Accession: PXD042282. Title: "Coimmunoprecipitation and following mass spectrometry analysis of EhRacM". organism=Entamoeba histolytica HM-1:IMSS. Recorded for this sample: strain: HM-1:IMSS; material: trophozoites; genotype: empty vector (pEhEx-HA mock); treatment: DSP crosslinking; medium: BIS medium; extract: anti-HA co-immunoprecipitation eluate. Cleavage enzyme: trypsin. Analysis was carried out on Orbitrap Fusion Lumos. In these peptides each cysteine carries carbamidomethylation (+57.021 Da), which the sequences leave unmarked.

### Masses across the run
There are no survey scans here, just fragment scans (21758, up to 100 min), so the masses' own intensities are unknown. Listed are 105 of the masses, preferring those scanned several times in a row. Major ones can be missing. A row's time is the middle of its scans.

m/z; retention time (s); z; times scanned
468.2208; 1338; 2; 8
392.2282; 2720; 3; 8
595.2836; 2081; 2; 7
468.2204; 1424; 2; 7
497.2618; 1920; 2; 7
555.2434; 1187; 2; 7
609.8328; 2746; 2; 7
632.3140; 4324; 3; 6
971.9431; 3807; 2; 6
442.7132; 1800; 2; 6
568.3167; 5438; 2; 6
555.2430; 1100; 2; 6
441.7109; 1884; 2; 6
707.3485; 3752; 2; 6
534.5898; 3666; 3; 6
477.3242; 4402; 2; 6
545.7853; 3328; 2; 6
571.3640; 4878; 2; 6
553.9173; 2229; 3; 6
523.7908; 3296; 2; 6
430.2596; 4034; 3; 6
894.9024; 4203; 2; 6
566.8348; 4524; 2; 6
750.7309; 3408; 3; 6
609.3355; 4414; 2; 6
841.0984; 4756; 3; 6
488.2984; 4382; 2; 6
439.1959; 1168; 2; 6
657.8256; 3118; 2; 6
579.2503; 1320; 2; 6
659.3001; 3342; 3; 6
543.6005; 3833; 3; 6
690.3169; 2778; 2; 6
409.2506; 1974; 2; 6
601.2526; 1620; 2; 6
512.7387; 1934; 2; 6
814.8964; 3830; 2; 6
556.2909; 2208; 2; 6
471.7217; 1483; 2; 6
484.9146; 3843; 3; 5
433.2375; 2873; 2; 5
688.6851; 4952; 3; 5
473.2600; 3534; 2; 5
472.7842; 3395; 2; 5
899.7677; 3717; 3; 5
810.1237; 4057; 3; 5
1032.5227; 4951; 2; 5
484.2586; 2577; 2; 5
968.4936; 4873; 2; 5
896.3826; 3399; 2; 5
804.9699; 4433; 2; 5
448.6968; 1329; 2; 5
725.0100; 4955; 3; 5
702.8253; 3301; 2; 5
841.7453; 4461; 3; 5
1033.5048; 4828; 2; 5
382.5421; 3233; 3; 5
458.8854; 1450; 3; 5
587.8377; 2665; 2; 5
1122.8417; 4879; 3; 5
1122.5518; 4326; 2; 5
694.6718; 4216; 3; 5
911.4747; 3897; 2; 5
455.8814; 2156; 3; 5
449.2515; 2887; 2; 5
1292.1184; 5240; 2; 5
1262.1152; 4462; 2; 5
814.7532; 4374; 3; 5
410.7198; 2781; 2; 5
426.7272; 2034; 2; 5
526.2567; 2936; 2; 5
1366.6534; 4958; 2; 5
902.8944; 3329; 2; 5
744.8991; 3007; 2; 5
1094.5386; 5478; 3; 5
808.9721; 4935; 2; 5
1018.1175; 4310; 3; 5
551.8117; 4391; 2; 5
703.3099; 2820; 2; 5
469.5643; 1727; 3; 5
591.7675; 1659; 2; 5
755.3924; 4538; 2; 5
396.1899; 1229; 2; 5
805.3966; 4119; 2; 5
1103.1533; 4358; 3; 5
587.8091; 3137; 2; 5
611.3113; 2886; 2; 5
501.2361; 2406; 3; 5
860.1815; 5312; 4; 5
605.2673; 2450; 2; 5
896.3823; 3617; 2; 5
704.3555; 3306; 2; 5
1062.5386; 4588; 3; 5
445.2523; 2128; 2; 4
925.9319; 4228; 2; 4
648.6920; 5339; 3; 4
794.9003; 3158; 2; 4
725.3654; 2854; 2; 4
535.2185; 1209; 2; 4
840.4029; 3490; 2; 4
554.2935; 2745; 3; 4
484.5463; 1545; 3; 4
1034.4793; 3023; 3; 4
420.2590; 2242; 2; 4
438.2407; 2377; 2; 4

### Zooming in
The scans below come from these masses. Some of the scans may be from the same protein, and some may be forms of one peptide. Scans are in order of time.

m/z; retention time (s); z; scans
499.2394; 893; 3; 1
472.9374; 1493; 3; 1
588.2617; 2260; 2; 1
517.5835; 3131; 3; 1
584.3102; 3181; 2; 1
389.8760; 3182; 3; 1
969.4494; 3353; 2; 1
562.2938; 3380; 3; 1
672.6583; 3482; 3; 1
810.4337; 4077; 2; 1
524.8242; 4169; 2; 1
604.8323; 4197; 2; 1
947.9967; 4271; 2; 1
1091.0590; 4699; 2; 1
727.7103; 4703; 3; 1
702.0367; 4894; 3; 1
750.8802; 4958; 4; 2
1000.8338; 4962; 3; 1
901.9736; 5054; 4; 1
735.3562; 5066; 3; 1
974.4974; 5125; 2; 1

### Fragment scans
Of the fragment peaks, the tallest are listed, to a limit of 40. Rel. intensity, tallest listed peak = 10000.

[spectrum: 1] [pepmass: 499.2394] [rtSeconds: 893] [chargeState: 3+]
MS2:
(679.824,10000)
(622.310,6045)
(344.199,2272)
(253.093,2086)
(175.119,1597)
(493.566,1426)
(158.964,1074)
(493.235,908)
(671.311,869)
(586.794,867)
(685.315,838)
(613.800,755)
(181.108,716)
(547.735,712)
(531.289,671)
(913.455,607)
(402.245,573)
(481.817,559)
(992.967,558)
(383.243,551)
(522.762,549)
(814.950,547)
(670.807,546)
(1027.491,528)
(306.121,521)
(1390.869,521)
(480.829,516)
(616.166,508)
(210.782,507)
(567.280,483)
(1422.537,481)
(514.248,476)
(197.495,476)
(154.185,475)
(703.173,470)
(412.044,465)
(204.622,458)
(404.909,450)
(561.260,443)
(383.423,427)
Putative peptide: HDAQNGADREVQR
Posterior probability: 0.99
Source protein: 26s proteasome subunit P45 family protein, putative (EHI_177320, C4LY36)
Matched peaks: 175.12 -> y1, 253.09 -> b2, 306.12 -> b3-H2O, 344.20 -> y5(2+), 402.25 -> y3, 493.24 -> precursor-H2O(3+), 493.57 -> precursor-NH3(3+), 514.25 -> y9-NH3(2+), 522.76 -> y9(2+), 531.29 -> y4, 547.74 -> b10(2+), 586.79 -> y10(2+), 613.80 -> y11-NH3(2+), 622.31 -> y11(2+), 671.31 -> y12-NH3(2+), 679.82 -> y12(2+), 913.46 -> y8-NH3, 1027.49 -> y9-NH3

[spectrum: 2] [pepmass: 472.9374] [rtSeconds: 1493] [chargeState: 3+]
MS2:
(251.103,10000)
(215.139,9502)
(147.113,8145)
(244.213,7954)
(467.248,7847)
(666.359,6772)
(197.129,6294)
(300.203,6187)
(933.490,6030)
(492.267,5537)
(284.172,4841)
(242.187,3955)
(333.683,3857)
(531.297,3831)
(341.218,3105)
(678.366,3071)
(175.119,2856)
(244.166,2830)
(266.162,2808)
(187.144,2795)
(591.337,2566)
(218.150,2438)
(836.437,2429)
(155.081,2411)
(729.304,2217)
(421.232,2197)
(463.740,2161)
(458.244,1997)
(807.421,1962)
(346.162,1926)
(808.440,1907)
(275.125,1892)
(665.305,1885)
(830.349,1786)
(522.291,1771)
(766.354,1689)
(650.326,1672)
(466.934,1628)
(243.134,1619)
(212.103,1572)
Putative peptide: ELLKPGTSVAHHK
Posterior probability: 0.99
Source protein: 26s proteasome subunit P45 family protein, putative (EHI_177320, C4LY36)
Matched peaks: 147.11 -> y1, 155.08 -> int. PG, 215.14 -> a2, 242.19 -> int. LK, 243.13 -> b2, 266.16 -> y2-H2O, 275.13 -> int. HH, 284.17 -> y2, 346.16 -> int. AHH, 421.23 -> y3, 458.24 -> y9-H2O(2+), 466.93 -> precursor-H2O(3+), 467.25 -> y9(2+), 492.27 -> y4, 522.29 -> y10-H2O(2+), 531.30 -> y10(2+), 591.34 -> y5, 678.37 -> y6, 836.44 -> y8, 933.49 -> y9

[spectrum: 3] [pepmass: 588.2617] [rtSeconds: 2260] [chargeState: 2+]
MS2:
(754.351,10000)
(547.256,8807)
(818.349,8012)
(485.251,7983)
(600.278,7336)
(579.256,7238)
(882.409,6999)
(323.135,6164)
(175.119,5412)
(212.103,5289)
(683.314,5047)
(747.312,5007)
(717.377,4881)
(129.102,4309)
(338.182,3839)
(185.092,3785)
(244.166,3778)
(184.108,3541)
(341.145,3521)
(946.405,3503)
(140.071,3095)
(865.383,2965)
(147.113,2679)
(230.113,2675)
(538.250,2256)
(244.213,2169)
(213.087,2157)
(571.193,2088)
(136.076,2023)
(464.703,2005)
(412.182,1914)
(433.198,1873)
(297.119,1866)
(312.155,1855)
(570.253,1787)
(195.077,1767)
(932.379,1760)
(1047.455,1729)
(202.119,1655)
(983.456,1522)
Putative peptide: QTQAM(+15.99)DFYR
Posterior probability: 0.99
Source protein: 26s proteasome subunit P45 family protein, putative (EHI_177320, C4LY36)
Matched peaks: 136.08 -> Imm-Y, 175.12 -> y1, 202.12 -> a2, 212.10 -> b2-H2O, 213.09 -> b2-NH3, 230.11 -> b2, 338.18 -> y2, 341.15 -> b3-NH3, 412.18 -> b4-NH3, 464.70 -> y7-H2O(2+), 485.25 -> y3, 579.26 -> precursor-H2O(2+), 600.28 -> y4, 683.31 -> y5-CH4SO, 747.31 -> y5, 754.35 -> y6-CH4SO, 818.35 -> y6, 882.41 -> y7-CH4SO, 946.41 -> y7, 983.46 -> y8-CH4SO, 1047.46 -> y8

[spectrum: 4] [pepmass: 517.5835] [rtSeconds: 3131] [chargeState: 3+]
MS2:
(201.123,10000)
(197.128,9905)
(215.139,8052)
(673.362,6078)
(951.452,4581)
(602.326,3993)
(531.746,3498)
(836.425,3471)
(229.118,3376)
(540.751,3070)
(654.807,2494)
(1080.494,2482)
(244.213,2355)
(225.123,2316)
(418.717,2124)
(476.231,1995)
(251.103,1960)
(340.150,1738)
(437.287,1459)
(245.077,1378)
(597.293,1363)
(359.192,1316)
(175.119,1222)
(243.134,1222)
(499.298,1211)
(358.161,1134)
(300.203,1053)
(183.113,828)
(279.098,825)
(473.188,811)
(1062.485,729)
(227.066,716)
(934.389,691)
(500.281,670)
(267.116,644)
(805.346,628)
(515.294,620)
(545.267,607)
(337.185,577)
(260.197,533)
Putative peptide: EIDLEDYASRPDK
Posterior probability: 0.99
Source protein: 26s proteasome subunit P45 family protein, putative (EHI_177320, C4LY36)
Matched peaks: 201.12 -> int. ID-CO, 215.14 -> a2, 225.12 -> b2-H2O, 227.07 -> int. ED-H2O, 229.12 -> int. ID, 243.13 -> b2, 245.08 -> int. ED, 251.10 -> int. DY-CO, 279.10 -> int. DY, 337.19 -> y6(2+), 340.15 -> b3-H2O, 358.16 -> b3, 359.19 -> y3, 418.72 -> y7(2+), 473.19 -> int. DLED, 476.23 -> y8(2+), 515.29 -> y4, 531.75 -> y9-H2O(2+), 540.75 -> y9(2+), 597.29 -> y10(2+), 602.33 -> y5, 654.81 -> y11(2+), 673.36 -> y6, 836.43 -> y7, 951.45 -> y8, 1062.49 -> y9-H2O, 1080.49 -> y9

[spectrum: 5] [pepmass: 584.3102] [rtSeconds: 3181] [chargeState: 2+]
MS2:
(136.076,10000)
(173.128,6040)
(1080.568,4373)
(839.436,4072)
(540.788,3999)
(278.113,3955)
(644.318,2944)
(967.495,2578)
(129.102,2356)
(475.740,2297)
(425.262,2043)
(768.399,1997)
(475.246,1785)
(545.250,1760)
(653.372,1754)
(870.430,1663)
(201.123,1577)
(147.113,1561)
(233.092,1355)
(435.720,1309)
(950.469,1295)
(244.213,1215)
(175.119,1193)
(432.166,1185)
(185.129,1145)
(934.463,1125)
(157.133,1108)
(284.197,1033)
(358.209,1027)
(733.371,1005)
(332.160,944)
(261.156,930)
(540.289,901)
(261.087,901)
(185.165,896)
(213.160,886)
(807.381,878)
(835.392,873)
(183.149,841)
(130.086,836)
Putative peptide: SLQADLDHLR
Posterior probability: 0.99
Source protein: 26s proteasome subunit P45 family protein, putative (EHI_177320, C4LY36)
Matched peaks: 173.13 -> a2, 175.12 -> y1, 201.12 -> b2, 425.26 -> y3, 475.25 -> y8-H2O(2+), 475.74 -> y8-NH3(2+), 540.29 -> y4, 540.79 -> y9(2+), 653.37 -> y5, 768.40 -> y6, 839.44 -> y7, 950.47 -> y8-NH3, 967.50 -> y8
Probably mixed in: RCDLVYQQEIALNK, 3+, precursor 583.97. Ions: 147.11 -> y1, 261.16 -> y2, 432.17 -> b3, 545.25 -> b4, 644.32 -> b5, 807.38 -> b6

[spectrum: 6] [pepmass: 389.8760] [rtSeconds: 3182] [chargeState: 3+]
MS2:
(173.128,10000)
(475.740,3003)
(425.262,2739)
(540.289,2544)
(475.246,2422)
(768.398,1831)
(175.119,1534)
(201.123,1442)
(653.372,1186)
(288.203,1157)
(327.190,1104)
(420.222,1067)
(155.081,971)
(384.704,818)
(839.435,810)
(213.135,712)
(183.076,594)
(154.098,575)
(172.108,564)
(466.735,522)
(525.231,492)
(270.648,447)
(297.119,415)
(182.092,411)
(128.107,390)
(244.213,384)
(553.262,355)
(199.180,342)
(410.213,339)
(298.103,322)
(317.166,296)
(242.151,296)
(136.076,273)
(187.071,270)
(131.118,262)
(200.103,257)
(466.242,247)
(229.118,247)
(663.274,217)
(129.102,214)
The same neutral mass as scan 5, in a different charge state and at about the same time. Recurring here: that scan's b2, y1, y3, y4, y5, y6 and y7.
Putative peptide: SLQADLDHLR
Posterior probability: 0.99
Source protein: 26s proteasome subunit P45 family protein, putative (EHI_177320, C4LY36)
Matched peaks: 172.11 -> int. QA-CO, 173.13 -> a2, 175.12 -> y1, 187.07 -> int. AD, 200.10 -> int. QA, 201.12 -> b2, 213.14 -> y3(2+), 229.12 -> int. DL, 242.15 -> int. LQ, 270.65 -> y4(2+), 288.20 -> y2, 327.19 -> y5(2+), 384.70 -> y6(2+), 420.22 -> y7(2+), 425.26 -> y3, 475.25 -> y8-H2O(2+), 475.74 -> y8-NH3(2+), 540.29 -> y4, 653.37 -> y5, 768.40 -> y6, 839.44 -> y7

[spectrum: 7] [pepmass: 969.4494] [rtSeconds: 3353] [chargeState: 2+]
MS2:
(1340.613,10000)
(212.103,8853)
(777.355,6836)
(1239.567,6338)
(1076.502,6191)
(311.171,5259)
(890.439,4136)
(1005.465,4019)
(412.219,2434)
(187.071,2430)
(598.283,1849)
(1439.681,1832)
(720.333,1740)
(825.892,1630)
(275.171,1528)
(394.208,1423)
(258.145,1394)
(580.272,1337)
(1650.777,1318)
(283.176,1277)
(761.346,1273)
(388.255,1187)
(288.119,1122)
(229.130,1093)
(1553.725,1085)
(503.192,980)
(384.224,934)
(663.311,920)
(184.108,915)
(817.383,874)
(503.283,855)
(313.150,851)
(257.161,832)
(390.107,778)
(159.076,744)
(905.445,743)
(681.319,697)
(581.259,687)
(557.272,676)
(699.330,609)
Putative peptide: GETPNVTYADIGGCDIQK
Posterior probability: 0.99
Source protein: 26s proteasome subunit P45 family protein, putative (EHI_177320, C4LY36)
Matched peaks: 159.08 -> a2, 184.11 -> int. PN-CO, 187.07 -> b2, 212.10 -> int. PN, 257.16 -> y2-H2O, 258.15 -> y2-NH3, 275.17 -> y2, 288.12 -> b3, 311.17 -> int. PNV, 313.15 -> int. TPN, 388.26 -> y3, 390.11 -> int. GGCD, 412.22 -> int. TPNV, 503.28 -> y4, 580.27 -> b6-H2O, 581.26 -> b6-NH3, 598.28 -> b6, 663.31 -> y5, 681.32 -> b7-H2O, 699.33 -> b7, 720.33 -> y6, 777.36 -> y7, 817.38 -> y15-NH3(2+), 825.89 -> y15(2+), 890.44 -> y8, 1005.47 -> y9, 1076.50 -> y10, 1239.57 -> y11, 1340.61 -> y12, 1439.68 -> y13, 1553.73 -> y14, 1650.78 -> y15

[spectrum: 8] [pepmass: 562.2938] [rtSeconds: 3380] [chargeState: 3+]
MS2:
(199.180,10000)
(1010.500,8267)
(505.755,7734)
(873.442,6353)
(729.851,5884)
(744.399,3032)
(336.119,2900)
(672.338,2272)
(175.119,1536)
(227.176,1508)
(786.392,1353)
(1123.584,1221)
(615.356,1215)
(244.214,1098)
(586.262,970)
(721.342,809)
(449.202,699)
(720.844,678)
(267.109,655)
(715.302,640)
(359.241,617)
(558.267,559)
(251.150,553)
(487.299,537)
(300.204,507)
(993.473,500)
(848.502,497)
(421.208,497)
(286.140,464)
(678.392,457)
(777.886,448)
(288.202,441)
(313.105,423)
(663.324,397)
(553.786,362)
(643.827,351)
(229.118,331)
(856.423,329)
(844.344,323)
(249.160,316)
Putative peptide: LIDGYIHEEQQALR
Posterior probability: 0.99
Source protein: 26s proteasome subunit P45 family protein, putative (EHI_177320, C4LY36)
Matched peaks: 175.12 -> y1, 199.18 -> a2, 227.18 -> b2, 229.12 -> int. ID, 251.15 -> int. IH, 267.11 -> int. HE, 286.14 -> int. IDG, 288.20 -> y2, 336.12 -> int. DGY, 359.24 -> y3, 449.20 -> int. IDGY, 487.30 -> y4, 505.76 -> y8(2+), 553.79 -> y9-NH3(2+), 615.36 -> y5, 643.83 -> y10(2+), 672.34 -> y11(2+), 720.84 -> y12-H2O(2+), 721.34 -> y12-NH3(2+), 729.85 -> y12(2+), 744.40 -> y6, 777.89 -> y13-NH3(2+), 786.39 -> y13(2+), 856.42 -> y7-NH3, 873.44 -> y7, 993.47 -> y8-NH3, 1010.50 -> y8, 1123.58 -> y9

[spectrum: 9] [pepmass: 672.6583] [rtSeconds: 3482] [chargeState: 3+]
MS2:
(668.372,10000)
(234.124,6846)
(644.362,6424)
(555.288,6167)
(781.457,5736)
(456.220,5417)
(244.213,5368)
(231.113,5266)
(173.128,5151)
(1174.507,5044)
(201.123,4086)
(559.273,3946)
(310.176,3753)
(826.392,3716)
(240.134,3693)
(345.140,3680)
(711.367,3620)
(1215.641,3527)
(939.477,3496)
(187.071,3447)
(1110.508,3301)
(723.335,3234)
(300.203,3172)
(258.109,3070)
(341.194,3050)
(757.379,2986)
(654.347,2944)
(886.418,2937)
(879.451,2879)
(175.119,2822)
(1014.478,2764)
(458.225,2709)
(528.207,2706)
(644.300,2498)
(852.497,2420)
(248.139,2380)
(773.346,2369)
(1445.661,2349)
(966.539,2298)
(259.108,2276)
Putative peptide: ISGAEIASICQEAGM(+15.99)HAVR
Posterior probability: 0.99
Source protein: 26s proteasome subunit P45 family protein, putative (EHI_177320, C4LY36)
Matched peaks: 173.13 -> a2, 175.12 -> y1, 201.12 -> b2, 240.13 -> b3-H2O, 258.11 -> int. GAE, 345.14 -> int. SGAE, 458.23 -> b5, 644.30 -> y11(2+), 711.37 -> b8-H2O, 723.34 -> y13(2+), 757.38 -> y7, 886.42 -> y8, 1014.48 -> y9, 1110.51 -> y10-CH4SO, 1174.51 -> y10, 1445.66 -> y13

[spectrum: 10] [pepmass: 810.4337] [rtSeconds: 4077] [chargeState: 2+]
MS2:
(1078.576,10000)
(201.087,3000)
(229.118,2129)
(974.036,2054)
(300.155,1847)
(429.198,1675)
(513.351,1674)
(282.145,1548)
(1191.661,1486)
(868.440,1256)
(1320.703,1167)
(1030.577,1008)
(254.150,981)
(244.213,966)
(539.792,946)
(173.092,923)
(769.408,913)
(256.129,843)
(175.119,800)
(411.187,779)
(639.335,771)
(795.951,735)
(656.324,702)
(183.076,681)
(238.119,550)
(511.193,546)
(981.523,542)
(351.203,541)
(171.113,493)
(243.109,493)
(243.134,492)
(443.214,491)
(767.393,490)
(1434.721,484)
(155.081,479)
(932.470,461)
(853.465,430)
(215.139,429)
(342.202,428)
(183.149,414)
Putative peptide: EAVELPLTQSELYK
Posterior probability: 0.99
Source protein: 26s proteasome subunit P45 family protein, putative (EHI_177320, C4LY36)
Matched peaks: 171.11 -> int. AV, 173.09 -> a2, 183.08 -> b2-H2O, 201.09 -> b2, 215.14 -> int. LT, 229.12 -> int. VE, 243.13 -> int. EL, 282.15 -> b3-H2O, 300.16 -> b3, 342.20 -> int. VEL, 411.19 -> b4-H2O, 429.20 -> b4, 539.79 -> y9(2+), 639.34 -> b6, 656.32 -> int. PLTQSE, 767.39 -> y6, 853.47 -> b8, 868.44 -> y7, 981.52 -> b9, 1078.58 -> y9, 1191.66 -> y10, 1320.70 -> y11

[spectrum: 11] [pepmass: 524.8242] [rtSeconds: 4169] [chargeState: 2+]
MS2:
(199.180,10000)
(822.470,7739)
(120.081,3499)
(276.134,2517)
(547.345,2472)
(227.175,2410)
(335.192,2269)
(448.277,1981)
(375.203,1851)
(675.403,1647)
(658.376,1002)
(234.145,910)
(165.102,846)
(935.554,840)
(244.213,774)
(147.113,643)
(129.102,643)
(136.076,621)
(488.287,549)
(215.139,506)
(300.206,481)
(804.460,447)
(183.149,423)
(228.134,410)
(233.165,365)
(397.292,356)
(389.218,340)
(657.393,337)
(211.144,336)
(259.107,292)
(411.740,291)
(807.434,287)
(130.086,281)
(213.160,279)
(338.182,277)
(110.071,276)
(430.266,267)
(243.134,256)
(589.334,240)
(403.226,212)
Putative peptide: LIFQVLTSK
Posterior probability: 0.99
Source protein: 26s proteasome subunit P45 family protein, putative (EHI_177320, C4LY36)
Matched peaks: 120.08 -> Imm-F, 129.10 -> y1-H2O, 130.09 -> y1-NH3, 147.11 -> y1, 199.18 -> a2, 213.16 -> int. VL, 215.14 -> int. LT, 227.18 -> b2, 228.13 -> int. QV, 234.15 -> y2, 276.13 -> int. FQ, 335.19 -> y3, 375.20 -> int. FQV, 389.22 -> int. IFQ, 403.23 -> y7-NH3(2+), 411.74 -> y7(2+), 430.27 -> y4-H2O, 448.28 -> y4, 488.29 -> int. IFQV, 547.35 -> y5, 657.39 -> y6-H2O, 658.38 -> y6-NH3, 675.40 -> y6, 804.46 -> y7-H2O, 822.47 -> y7, 935.55 -> y8

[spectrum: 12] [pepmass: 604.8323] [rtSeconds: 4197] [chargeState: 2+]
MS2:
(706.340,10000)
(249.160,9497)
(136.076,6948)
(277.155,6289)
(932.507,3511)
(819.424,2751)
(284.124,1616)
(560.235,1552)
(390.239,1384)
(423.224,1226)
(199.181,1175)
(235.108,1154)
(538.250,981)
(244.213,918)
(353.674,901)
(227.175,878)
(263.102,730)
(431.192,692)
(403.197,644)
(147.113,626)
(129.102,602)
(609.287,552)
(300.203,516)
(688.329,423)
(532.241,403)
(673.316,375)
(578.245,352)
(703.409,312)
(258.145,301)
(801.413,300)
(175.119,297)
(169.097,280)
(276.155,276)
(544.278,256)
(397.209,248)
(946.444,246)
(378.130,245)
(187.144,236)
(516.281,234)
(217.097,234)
Putative peptide: YIILPADFEK
Posterior probability: 0.99
Source protein: 26s proteasome subunit P45 family protein, putative (EHI_177320, C4LY36)
Matched peaks: 129.10 -> y1-H2O, 136.08 -> Imm-Y, 147.11 -> y1, 169.10 -> int. PA, 199.18 -> int. II-CO, 227.18 -> int. II, 235.11 -> int. DF-CO, 249.16 -> a2, 258.15 -> y2-H2O, 263.10 -> int. DF, 276.16 -> y2, 277.16 -> b2, 284.12 -> int. PAD, 353.67 -> y6(2+), 390.24 -> b3, 397.21 -> int. LPAD, 423.22 -> y3, 431.19 -> int. PADF, 538.25 -> y4, 560.24 -> int. PADFE, 609.29 -> y5, 688.33 -> y6-H2O, 706.34 -> y6, 801.41 -> y7-H2O, 819.42 -> y7, 932.51 -> y8

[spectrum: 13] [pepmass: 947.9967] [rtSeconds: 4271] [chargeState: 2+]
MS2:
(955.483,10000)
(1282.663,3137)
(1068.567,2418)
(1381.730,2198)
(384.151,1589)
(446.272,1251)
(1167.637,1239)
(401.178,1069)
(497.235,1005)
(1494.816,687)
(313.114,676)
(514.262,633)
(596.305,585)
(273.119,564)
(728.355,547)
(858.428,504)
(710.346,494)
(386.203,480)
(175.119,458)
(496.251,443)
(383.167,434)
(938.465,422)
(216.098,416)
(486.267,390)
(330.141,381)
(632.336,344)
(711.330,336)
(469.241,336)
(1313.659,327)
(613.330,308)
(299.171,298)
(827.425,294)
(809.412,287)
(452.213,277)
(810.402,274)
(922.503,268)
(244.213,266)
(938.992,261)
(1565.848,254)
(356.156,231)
Putative peptide: QSNALVDVLPPEADSAIR
Posterior probability: 0.99
Source protein: 26s proteasome subunit P45 family protein, putative (EHI_177320, C4LY36)
Matched peaks: 175.12 -> y1, 216.10 -> b2, 273.12 -> int. SNA, 299.17 -> int. NAL, 313.11 -> b3-NH3, 330.14 -> b3, 383.17 -> b4-H2O, 384.15 -> b4-NH3, 386.20 -> int. SNAL, 401.18 -> b4, 446.27 -> y4, 469.24 -> y9-H2O(2+), 486.27 -> a5, 496.25 -> b5-H2O, 497.24 -> b5-NH3, 514.26 -> b5, 596.31 -> b6-NH3, 613.33 -> b6, 632.34 -> y6, 710.35 -> b7-H2O, 711.33 -> b7-NH3, 728.36 -> b7, 809.41 -> b8-H2O, 810.40 -> b8-NH3, 827.43 -> b8, 858.43 -> y8, 922.50 -> b9-H2O, 938.47 -> y9-NH3, 938.99 -> precursor-H2O(2+), 955.48 -> y9, 1068.57 -> y10, 1167.64 -> y11, 1282.66 -> y12, 1381.73 -> y13, 1494.82 -> y14, 1565.85 -> y15

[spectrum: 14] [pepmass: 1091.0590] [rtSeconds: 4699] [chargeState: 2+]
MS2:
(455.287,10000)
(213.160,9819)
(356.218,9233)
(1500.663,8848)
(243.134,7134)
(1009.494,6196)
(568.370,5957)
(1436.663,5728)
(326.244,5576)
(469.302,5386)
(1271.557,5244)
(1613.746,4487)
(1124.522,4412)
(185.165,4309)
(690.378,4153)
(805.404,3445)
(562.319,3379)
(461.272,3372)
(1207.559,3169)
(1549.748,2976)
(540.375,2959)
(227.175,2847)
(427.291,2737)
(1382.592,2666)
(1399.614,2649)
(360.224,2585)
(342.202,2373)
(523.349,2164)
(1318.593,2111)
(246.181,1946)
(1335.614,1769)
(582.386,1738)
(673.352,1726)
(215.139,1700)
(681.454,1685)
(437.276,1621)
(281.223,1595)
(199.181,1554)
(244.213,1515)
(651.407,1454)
Putative peptide: VLLELLTQM(+15.99)DGFDQTTNVK
Posterior probability: 0.99
Source protein: 26s proteasome subunit P45 family protein, putative (EHI_177320, C4LY36)
Matched peaks: 185.17 -> a2, 199.18 -> int. LL-CO, 213.16 -> b2, 215.14 -> int. LT, 227.18 -> int. LL, 243.13 -> int. LE, 246.18 -> y2, 326.24 -> b3, 356.22 -> int. LLE, 360.22 -> y3, 427.29 -> a4, 437.28 -> b4-H2O, 455.29 -> b4, 461.27 -> y4, 469.30 -> int. LLEL, 540.38 -> a5, 562.32 -> y5, 568.37 -> b5, 673.35 -> y6-NH3, 681.45 -> b6, 690.38 -> y6, 805.40 -> y7, 1009.49 -> y9, 1124.52 -> y10, 1207.56 -> y11-CH4SO, 1271.56 -> y11, 1335.61 -> y12-CH4SO, 1382.59 -> y12-NH3, 1399.61 -> y12, 1436.66 -> y13-CH4SO, 1500.66 -> y13, 1549.75 -> y14-CH4SO, 1613.75 -> y14

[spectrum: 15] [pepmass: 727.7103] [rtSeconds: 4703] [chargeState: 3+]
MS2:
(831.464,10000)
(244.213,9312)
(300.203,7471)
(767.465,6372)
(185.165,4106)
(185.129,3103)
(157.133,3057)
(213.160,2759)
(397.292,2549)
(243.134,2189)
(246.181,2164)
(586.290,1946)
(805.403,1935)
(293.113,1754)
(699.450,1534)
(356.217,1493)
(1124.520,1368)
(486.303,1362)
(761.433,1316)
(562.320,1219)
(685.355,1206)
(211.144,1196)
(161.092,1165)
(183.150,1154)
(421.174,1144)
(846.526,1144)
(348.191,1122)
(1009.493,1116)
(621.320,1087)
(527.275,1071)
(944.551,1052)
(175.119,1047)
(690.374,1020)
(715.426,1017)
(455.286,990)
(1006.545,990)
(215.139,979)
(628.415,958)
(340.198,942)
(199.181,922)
The same neutral mass as scan 14, at another charge and at about the same time. The peaks in common include scan 14's b2, b4, y2, y5, y6, y7, y9 and y10.
Putative peptide: VLLELLTQM(+15.99)DGFDQTTNVK
Posterior probability: 0.90
Source protein: 26s proteasome subunit P45 family protein, putative (EHI_177320, C4LY36)
Matched peaks: 185.17 -> a2, 213.16 -> b2, 246.18 -> y2, 455.29 -> b4, 562.32 -> y5, 690.37 -> y6, 805.40 -> y7, 1009.49 -> y9, 1124.52 -> y10

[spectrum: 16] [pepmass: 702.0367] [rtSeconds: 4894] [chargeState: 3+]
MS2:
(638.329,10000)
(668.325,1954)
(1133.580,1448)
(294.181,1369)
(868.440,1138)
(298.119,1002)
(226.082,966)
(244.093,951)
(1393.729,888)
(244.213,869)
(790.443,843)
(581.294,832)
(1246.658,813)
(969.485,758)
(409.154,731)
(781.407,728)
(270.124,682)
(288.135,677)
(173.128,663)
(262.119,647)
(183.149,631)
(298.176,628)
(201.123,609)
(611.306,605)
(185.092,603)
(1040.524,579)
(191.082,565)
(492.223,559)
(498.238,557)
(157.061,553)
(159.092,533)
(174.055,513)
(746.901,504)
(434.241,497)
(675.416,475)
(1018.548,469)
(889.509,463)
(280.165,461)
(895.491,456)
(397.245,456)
Putative peptide: ENAPSIVFIDEVDSIATKR
Posterior probability: 0.99
Source protein: 26s proteasome subunit P45 family protein, putative (EHI_177320, C4LY36)
Matched peaks: 226.08 -> b2-H2O, 244.09 -> b2, 280.17 -> int. PSI-H2O, 298.18 -> int. PSI, 397.25 -> int. PSIV, 675.42 -> y6, 746.90 -> y13(2+), 790.44 -> y7, 889.51 -> y8, 895.49 -> y16(2+), 1018.55 -> y9, 1133.58 -> y10, 1246.66 -> y11, 1393.73 -> y12

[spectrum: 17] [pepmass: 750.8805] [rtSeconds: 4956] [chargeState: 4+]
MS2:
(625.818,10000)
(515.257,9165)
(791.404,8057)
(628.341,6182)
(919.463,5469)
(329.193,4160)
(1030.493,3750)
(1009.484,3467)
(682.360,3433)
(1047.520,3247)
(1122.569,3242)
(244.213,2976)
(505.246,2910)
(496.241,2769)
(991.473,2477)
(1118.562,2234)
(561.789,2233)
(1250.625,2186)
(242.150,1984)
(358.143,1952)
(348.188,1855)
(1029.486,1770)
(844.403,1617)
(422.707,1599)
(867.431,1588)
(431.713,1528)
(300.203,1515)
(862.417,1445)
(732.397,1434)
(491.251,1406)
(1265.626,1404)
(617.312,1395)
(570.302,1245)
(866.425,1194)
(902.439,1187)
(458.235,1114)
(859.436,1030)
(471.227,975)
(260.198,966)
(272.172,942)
Putative peptide: AVAHHTSASFIQIVGSEFAQQYLGEGPR
Posterior probability: 0.99
Source protein: 26s proteasome subunit P45 family protein, putative (EHI_177320, C4LY36)
Matched peaks: 242.15 -> b3, 272.17 -> y2, 329.19 -> y3, 422.71 -> b9-H2O(2+), 431.71 -> b9(2+), 458.24 -> y4, 496.24 -> b10-H2O(2+), 505.25 -> b10(2+), 515.26 -> y5, 561.79 -> b11(2+), 617.31 -> b6, 625.82 -> b12(2+), 628.34 -> y6, 682.36 -> b13(2+), 791.40 -> y7, 844.40 -> b9-H2O, 859.44 -> b17-H2O(2+), 862.42 -> b9, 867.43 -> y16-NH3(2+), 902.44 -> y8-NH3, 919.46 -> y8, 991.47 -> b10-H2O, 1009.48 -> b10, 1030.49 -> y9-NH3, 1047.52 -> y9, 1118.56 -> y10, 1122.57 -> b11, 1250.63 -> b12, 1265.63 -> y11

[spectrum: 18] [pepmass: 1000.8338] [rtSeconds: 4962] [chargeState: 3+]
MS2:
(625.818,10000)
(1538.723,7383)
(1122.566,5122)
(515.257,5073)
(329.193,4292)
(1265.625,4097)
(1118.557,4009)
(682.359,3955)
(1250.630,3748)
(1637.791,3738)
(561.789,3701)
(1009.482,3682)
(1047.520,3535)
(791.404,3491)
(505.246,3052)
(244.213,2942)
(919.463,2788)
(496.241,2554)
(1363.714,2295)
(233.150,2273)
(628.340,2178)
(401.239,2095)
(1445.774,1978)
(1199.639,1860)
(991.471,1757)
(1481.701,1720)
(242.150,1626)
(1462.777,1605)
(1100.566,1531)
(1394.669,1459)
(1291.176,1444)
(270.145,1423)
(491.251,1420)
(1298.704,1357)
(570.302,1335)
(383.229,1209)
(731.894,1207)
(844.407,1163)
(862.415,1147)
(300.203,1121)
The same neutral mass as scan 17, at another charge and at about the same time. Shared peaks include that scan's y3, y5, y6, y7, y8, y9, y10 and y11.
Putative peptide: AVAHHTSASFIQIVGSEFAQQYLGEGPR
Posterior probability: 0.99
Source protein: 26s proteasome subunit P45 family protein, putative (EHI_177320, C4LY36)
Matched peaks: 242.15 -> b3, 329.19 -> y3, 496.24 -> b10-H2O(2+), 505.25 -> b10(2+), 515.26 -> y5, 561.79 -> b11(2+), 625.82 -> b12(2+), 628.34 -> y6, 682.36 -> b13(2+), 731.89 -> b14(2+), 791.40 -> y7, 844.41 -> b9-H2O, 862.42 -> b9, 919.46 -> y8, 991.47 -> b10-H2O, 1009.48 -> b10, 1047.52 -> y9, 1118.56 -> y10, 1122.57 -> b11, 1250.63 -> b12, 1265.63 -> y11, 1363.71 -> b13, 1394.67 -> y12, 1462.78 -> b14, 1481.70 -> y13, 1538.72 -> y14, 1637.79 -> y15

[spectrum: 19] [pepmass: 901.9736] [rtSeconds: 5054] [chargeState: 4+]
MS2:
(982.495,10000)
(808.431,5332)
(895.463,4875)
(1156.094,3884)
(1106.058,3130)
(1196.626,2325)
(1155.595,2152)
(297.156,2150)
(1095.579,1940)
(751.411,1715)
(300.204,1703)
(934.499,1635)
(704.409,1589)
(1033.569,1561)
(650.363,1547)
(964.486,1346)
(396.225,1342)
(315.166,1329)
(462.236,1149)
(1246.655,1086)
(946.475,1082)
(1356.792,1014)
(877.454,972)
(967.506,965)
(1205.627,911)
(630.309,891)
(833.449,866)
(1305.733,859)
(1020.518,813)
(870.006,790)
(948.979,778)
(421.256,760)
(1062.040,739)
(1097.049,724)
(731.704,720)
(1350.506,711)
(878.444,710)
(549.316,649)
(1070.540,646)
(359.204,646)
Putative peptide: VQSVPLHIGQFVEM(+15.99)VDKDTAVVTLSSGTTQFVR
Posterior probability: 0.90
Source protein: 26s proteasome subunit P45 family protein, putative (EHI_177320, C4LY36)
Matched peaks: 297.16 -> b3-H2O, 315.17 -> b3, 396.23 -> b4-H2O, 421.26 -> y3, 549.32 -> y4, 650.36 -> y5, 751.41 -> y6, 808.43 -> y7, 877.45 -> y8-H2O, 878.44 -> y8-NH3, 895.46 -> y8, 964.49 -> y9-H2O, 982.50 -> y9, 1070.54 -> b19(2+), 1095.58 -> y10, 1097.05 -> b20-H2O(2+), 1106.06 -> b20(2+), 1155.60 -> b21(2+), 1156.09 -> b21(2+) iso1, 1196.63 -> y11, 1246.66 -> b23-H2O(2+), 1305.73 -> b12

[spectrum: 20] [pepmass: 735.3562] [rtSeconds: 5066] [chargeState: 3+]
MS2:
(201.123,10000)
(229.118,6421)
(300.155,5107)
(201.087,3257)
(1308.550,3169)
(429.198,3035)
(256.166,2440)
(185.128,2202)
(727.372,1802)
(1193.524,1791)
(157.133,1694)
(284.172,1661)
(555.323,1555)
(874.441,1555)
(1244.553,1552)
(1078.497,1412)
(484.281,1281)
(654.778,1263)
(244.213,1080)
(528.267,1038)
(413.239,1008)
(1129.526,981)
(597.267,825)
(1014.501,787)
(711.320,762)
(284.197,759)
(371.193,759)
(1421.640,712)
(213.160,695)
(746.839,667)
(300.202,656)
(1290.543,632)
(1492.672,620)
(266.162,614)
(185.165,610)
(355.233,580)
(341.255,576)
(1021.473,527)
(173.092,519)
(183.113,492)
Putative peptide: DLAEVLAAIDNGM(+15.99)FGDASIHK via the M+1 peak
Posterior probability: 0.90
Source protein: Alpha-1,4 glucan phosphorylase (EHI_138380, C4M3I0)
Matched peaks: 157.13 -> int. LA-CO, 173.09 -> int. AE-CO, 185.13 -> int. LA, 185.17 -> int. VL-CO, 201.09 -> int. AE, 201.12 -> a2, 213.16 -> int. VL, 229.12 -> b2, 256.17 -> int. LAA, 266.16 -> y2-H2O, 284.17 -> y2, 284.20 -> int. VLA, 300.16 -> b3, 355.23 -> int. VLAA, 371.19 -> int. AAID, 413.24 -> int. LAEV, 429.20 -> b4, 528.27 -> b5, 555.32 -> y5, 727.37 -> y7, 874.44 -> y8, 1014.50 -> y10-CH4SO, 1021.47 -> y9, 1078.50 -> y10, 1290.54 -> y12-NH3

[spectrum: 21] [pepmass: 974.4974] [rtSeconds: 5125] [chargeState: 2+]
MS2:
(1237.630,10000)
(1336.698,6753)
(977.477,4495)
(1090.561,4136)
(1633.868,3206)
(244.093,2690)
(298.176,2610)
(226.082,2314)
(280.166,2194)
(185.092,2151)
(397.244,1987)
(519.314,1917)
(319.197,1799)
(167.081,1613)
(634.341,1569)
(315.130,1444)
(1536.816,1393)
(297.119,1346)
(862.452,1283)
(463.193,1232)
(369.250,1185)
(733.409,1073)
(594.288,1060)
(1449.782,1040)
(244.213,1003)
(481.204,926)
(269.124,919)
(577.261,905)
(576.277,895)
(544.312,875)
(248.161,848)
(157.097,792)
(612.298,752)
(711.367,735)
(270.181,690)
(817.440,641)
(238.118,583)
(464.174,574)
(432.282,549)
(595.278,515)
Against scan 16, the neutral mass is about 156.11 Da lighter. The peaks in common include that scan's b2. Moved by the same mass: scan 16's y6 to 519.31 (y5 here), y7 to 634.34 (y6 here), y8 to 733.41 (y7 here), y9 to 862.45 (y8 here), y10 to 977.48 (y9 here).
Putative peptide: ENAPSIVFIDEVDSIATK
Posterior probability: 0.99
Source protein: 26s proteasome subunit P45 family protein, putative (EHI_177320, C4LY36)
Matched peaks: 157.10 -> int. PS-CO, 167.08 -> int. PS-H2O, 185.09 -> int. PS, 226.08 -> b2-H2O, 244.09 -> b2, 248.16 -> y2, 280.17 -> int. PSI-H2O, 297.12 -> b3-H2O, 298.18 -> int. PSI, 315.13 -> b3, 319.20 -> y3, 397.24 -> int. PSIV, 432.28 -> y4, 481.20 -> b5-H2O, 519.31 -> y5, 544.31 -> int. PSIVF, 594.29 -> b6-H2O, 595.28 -> b6-NH3, 612.30 -> b6, 634.34 -> y6, 711.37 -> b7, 733.41 -> y7, 817.44 -> y15(2+), 862.45 -> y8, 977.48 -> y9, 1090.56 -> y10, 1237.63 -> y11, 1336.70 -> y12, 1449.78 -> y13, 1536.82 -> y14, 1633.87 -> y15

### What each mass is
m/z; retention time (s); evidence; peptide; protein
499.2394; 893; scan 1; HDAQNGADREVQR; 26s proteasome subunit P45 family protein, putative (C4LY36)
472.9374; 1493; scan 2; ELLKPGTSVAHHK; 26s proteasome subunit P45 family protein, putative (C4LY36)
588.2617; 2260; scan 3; QTQAM(+15.99)DFYR; 26s proteasome subunit P45 family protein, putative (C4LY36)
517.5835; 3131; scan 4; EIDLEDYASRPDK; 26s proteasome subunit P45 family protein, putative (C4LY36)
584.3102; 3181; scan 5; SLQADLDHLR; 26s proteasome subunit P45 family protein, putative (C4LY36)
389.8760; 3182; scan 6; SLQADLDHLR; 26s proteasome subunit P45 family protein, putative (C4LY36)
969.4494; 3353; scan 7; GETPNVTYADIGGCDIQK; 26s proteasome subunit P45 family protein, putative (C4LY36)
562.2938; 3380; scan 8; LIDGYIHEEQQALR; 26s proteasome subunit P45 family protein, putative (C4LY36)
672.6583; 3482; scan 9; ISGAEIASICQEAGM(+15.99)HAVR; 26s proteasome subunit P45 family protein, putative (C4LY36)
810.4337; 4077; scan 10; EAVELPLTQSELYK; 26s proteasome subunit P45 family protein, putative (C4LY36)
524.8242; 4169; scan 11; LIFQVLTSK; 26s proteasome subunit P45 family protein, putative (C4LY36)
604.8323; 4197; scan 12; YIILPADFEK; 26s proteasome subunit P45 family protein, putative (C4LY36)
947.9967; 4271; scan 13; QSNALVDVLPPEADSAIR; 26s proteasome subunit P45 family protein, putative (C4LY36)
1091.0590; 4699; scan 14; VLLELLTQM(+15.99)DGFDQTTNVK; 26s proteasome subunit P45 family protein, putative (C4LY36)
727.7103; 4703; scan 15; VLLELLTQM(+15.99)DGFDQTTNVK; 26s proteasome subunit P45 family protein, putative (C4LY36)
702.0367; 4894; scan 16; ENAPSIVFIDEVDSIATKR; 26s proteasome subunit P45 family protein, putative (C4LY36)
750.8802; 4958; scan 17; AVAHHTSASFIQIVGSEFAQQYLGEGPR; 26s proteasome subunit P45 family protein, putative (C4LY36)
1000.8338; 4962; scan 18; AVAHHTSASFIQIVGSEFAQQYLGEGPR; 26s proteasome subunit P45 family protein, putative (C4LY36)
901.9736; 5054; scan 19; VQSVPLHIGQFVEM(+15.99)VDKDTAVVTLSSGTTQFVR; 26s proteasome subunit P45 family protein, putative (C4LY36)
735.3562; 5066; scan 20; DLAEVLAAIDNGM(+15.99)FGDASIHK via the M+1 peak; Alpha-1,4 glucan phosphorylase (C4M3I0)
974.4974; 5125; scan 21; ENAPSIVFIDEVDSIATK; 26s proteasome subunit P45 family protein, putative (C4LY36)

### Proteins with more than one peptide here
- Scans 1, 2, 3, 4, 5, 6, 7, 8, 9, 10, 11, 12, 13, 14, 15, 16, 17, 18, 19 and 21: 17 peptides of 26s proteasome subunit P45 family protein, putative (EHI_177320, C4LY36). These scans cover residues 17-40, 53-85, 93-123, 128-145, 150-163, 189-216, 227-277, 314-322, 328-359, 363-372 and 381-389 of its 389 residues.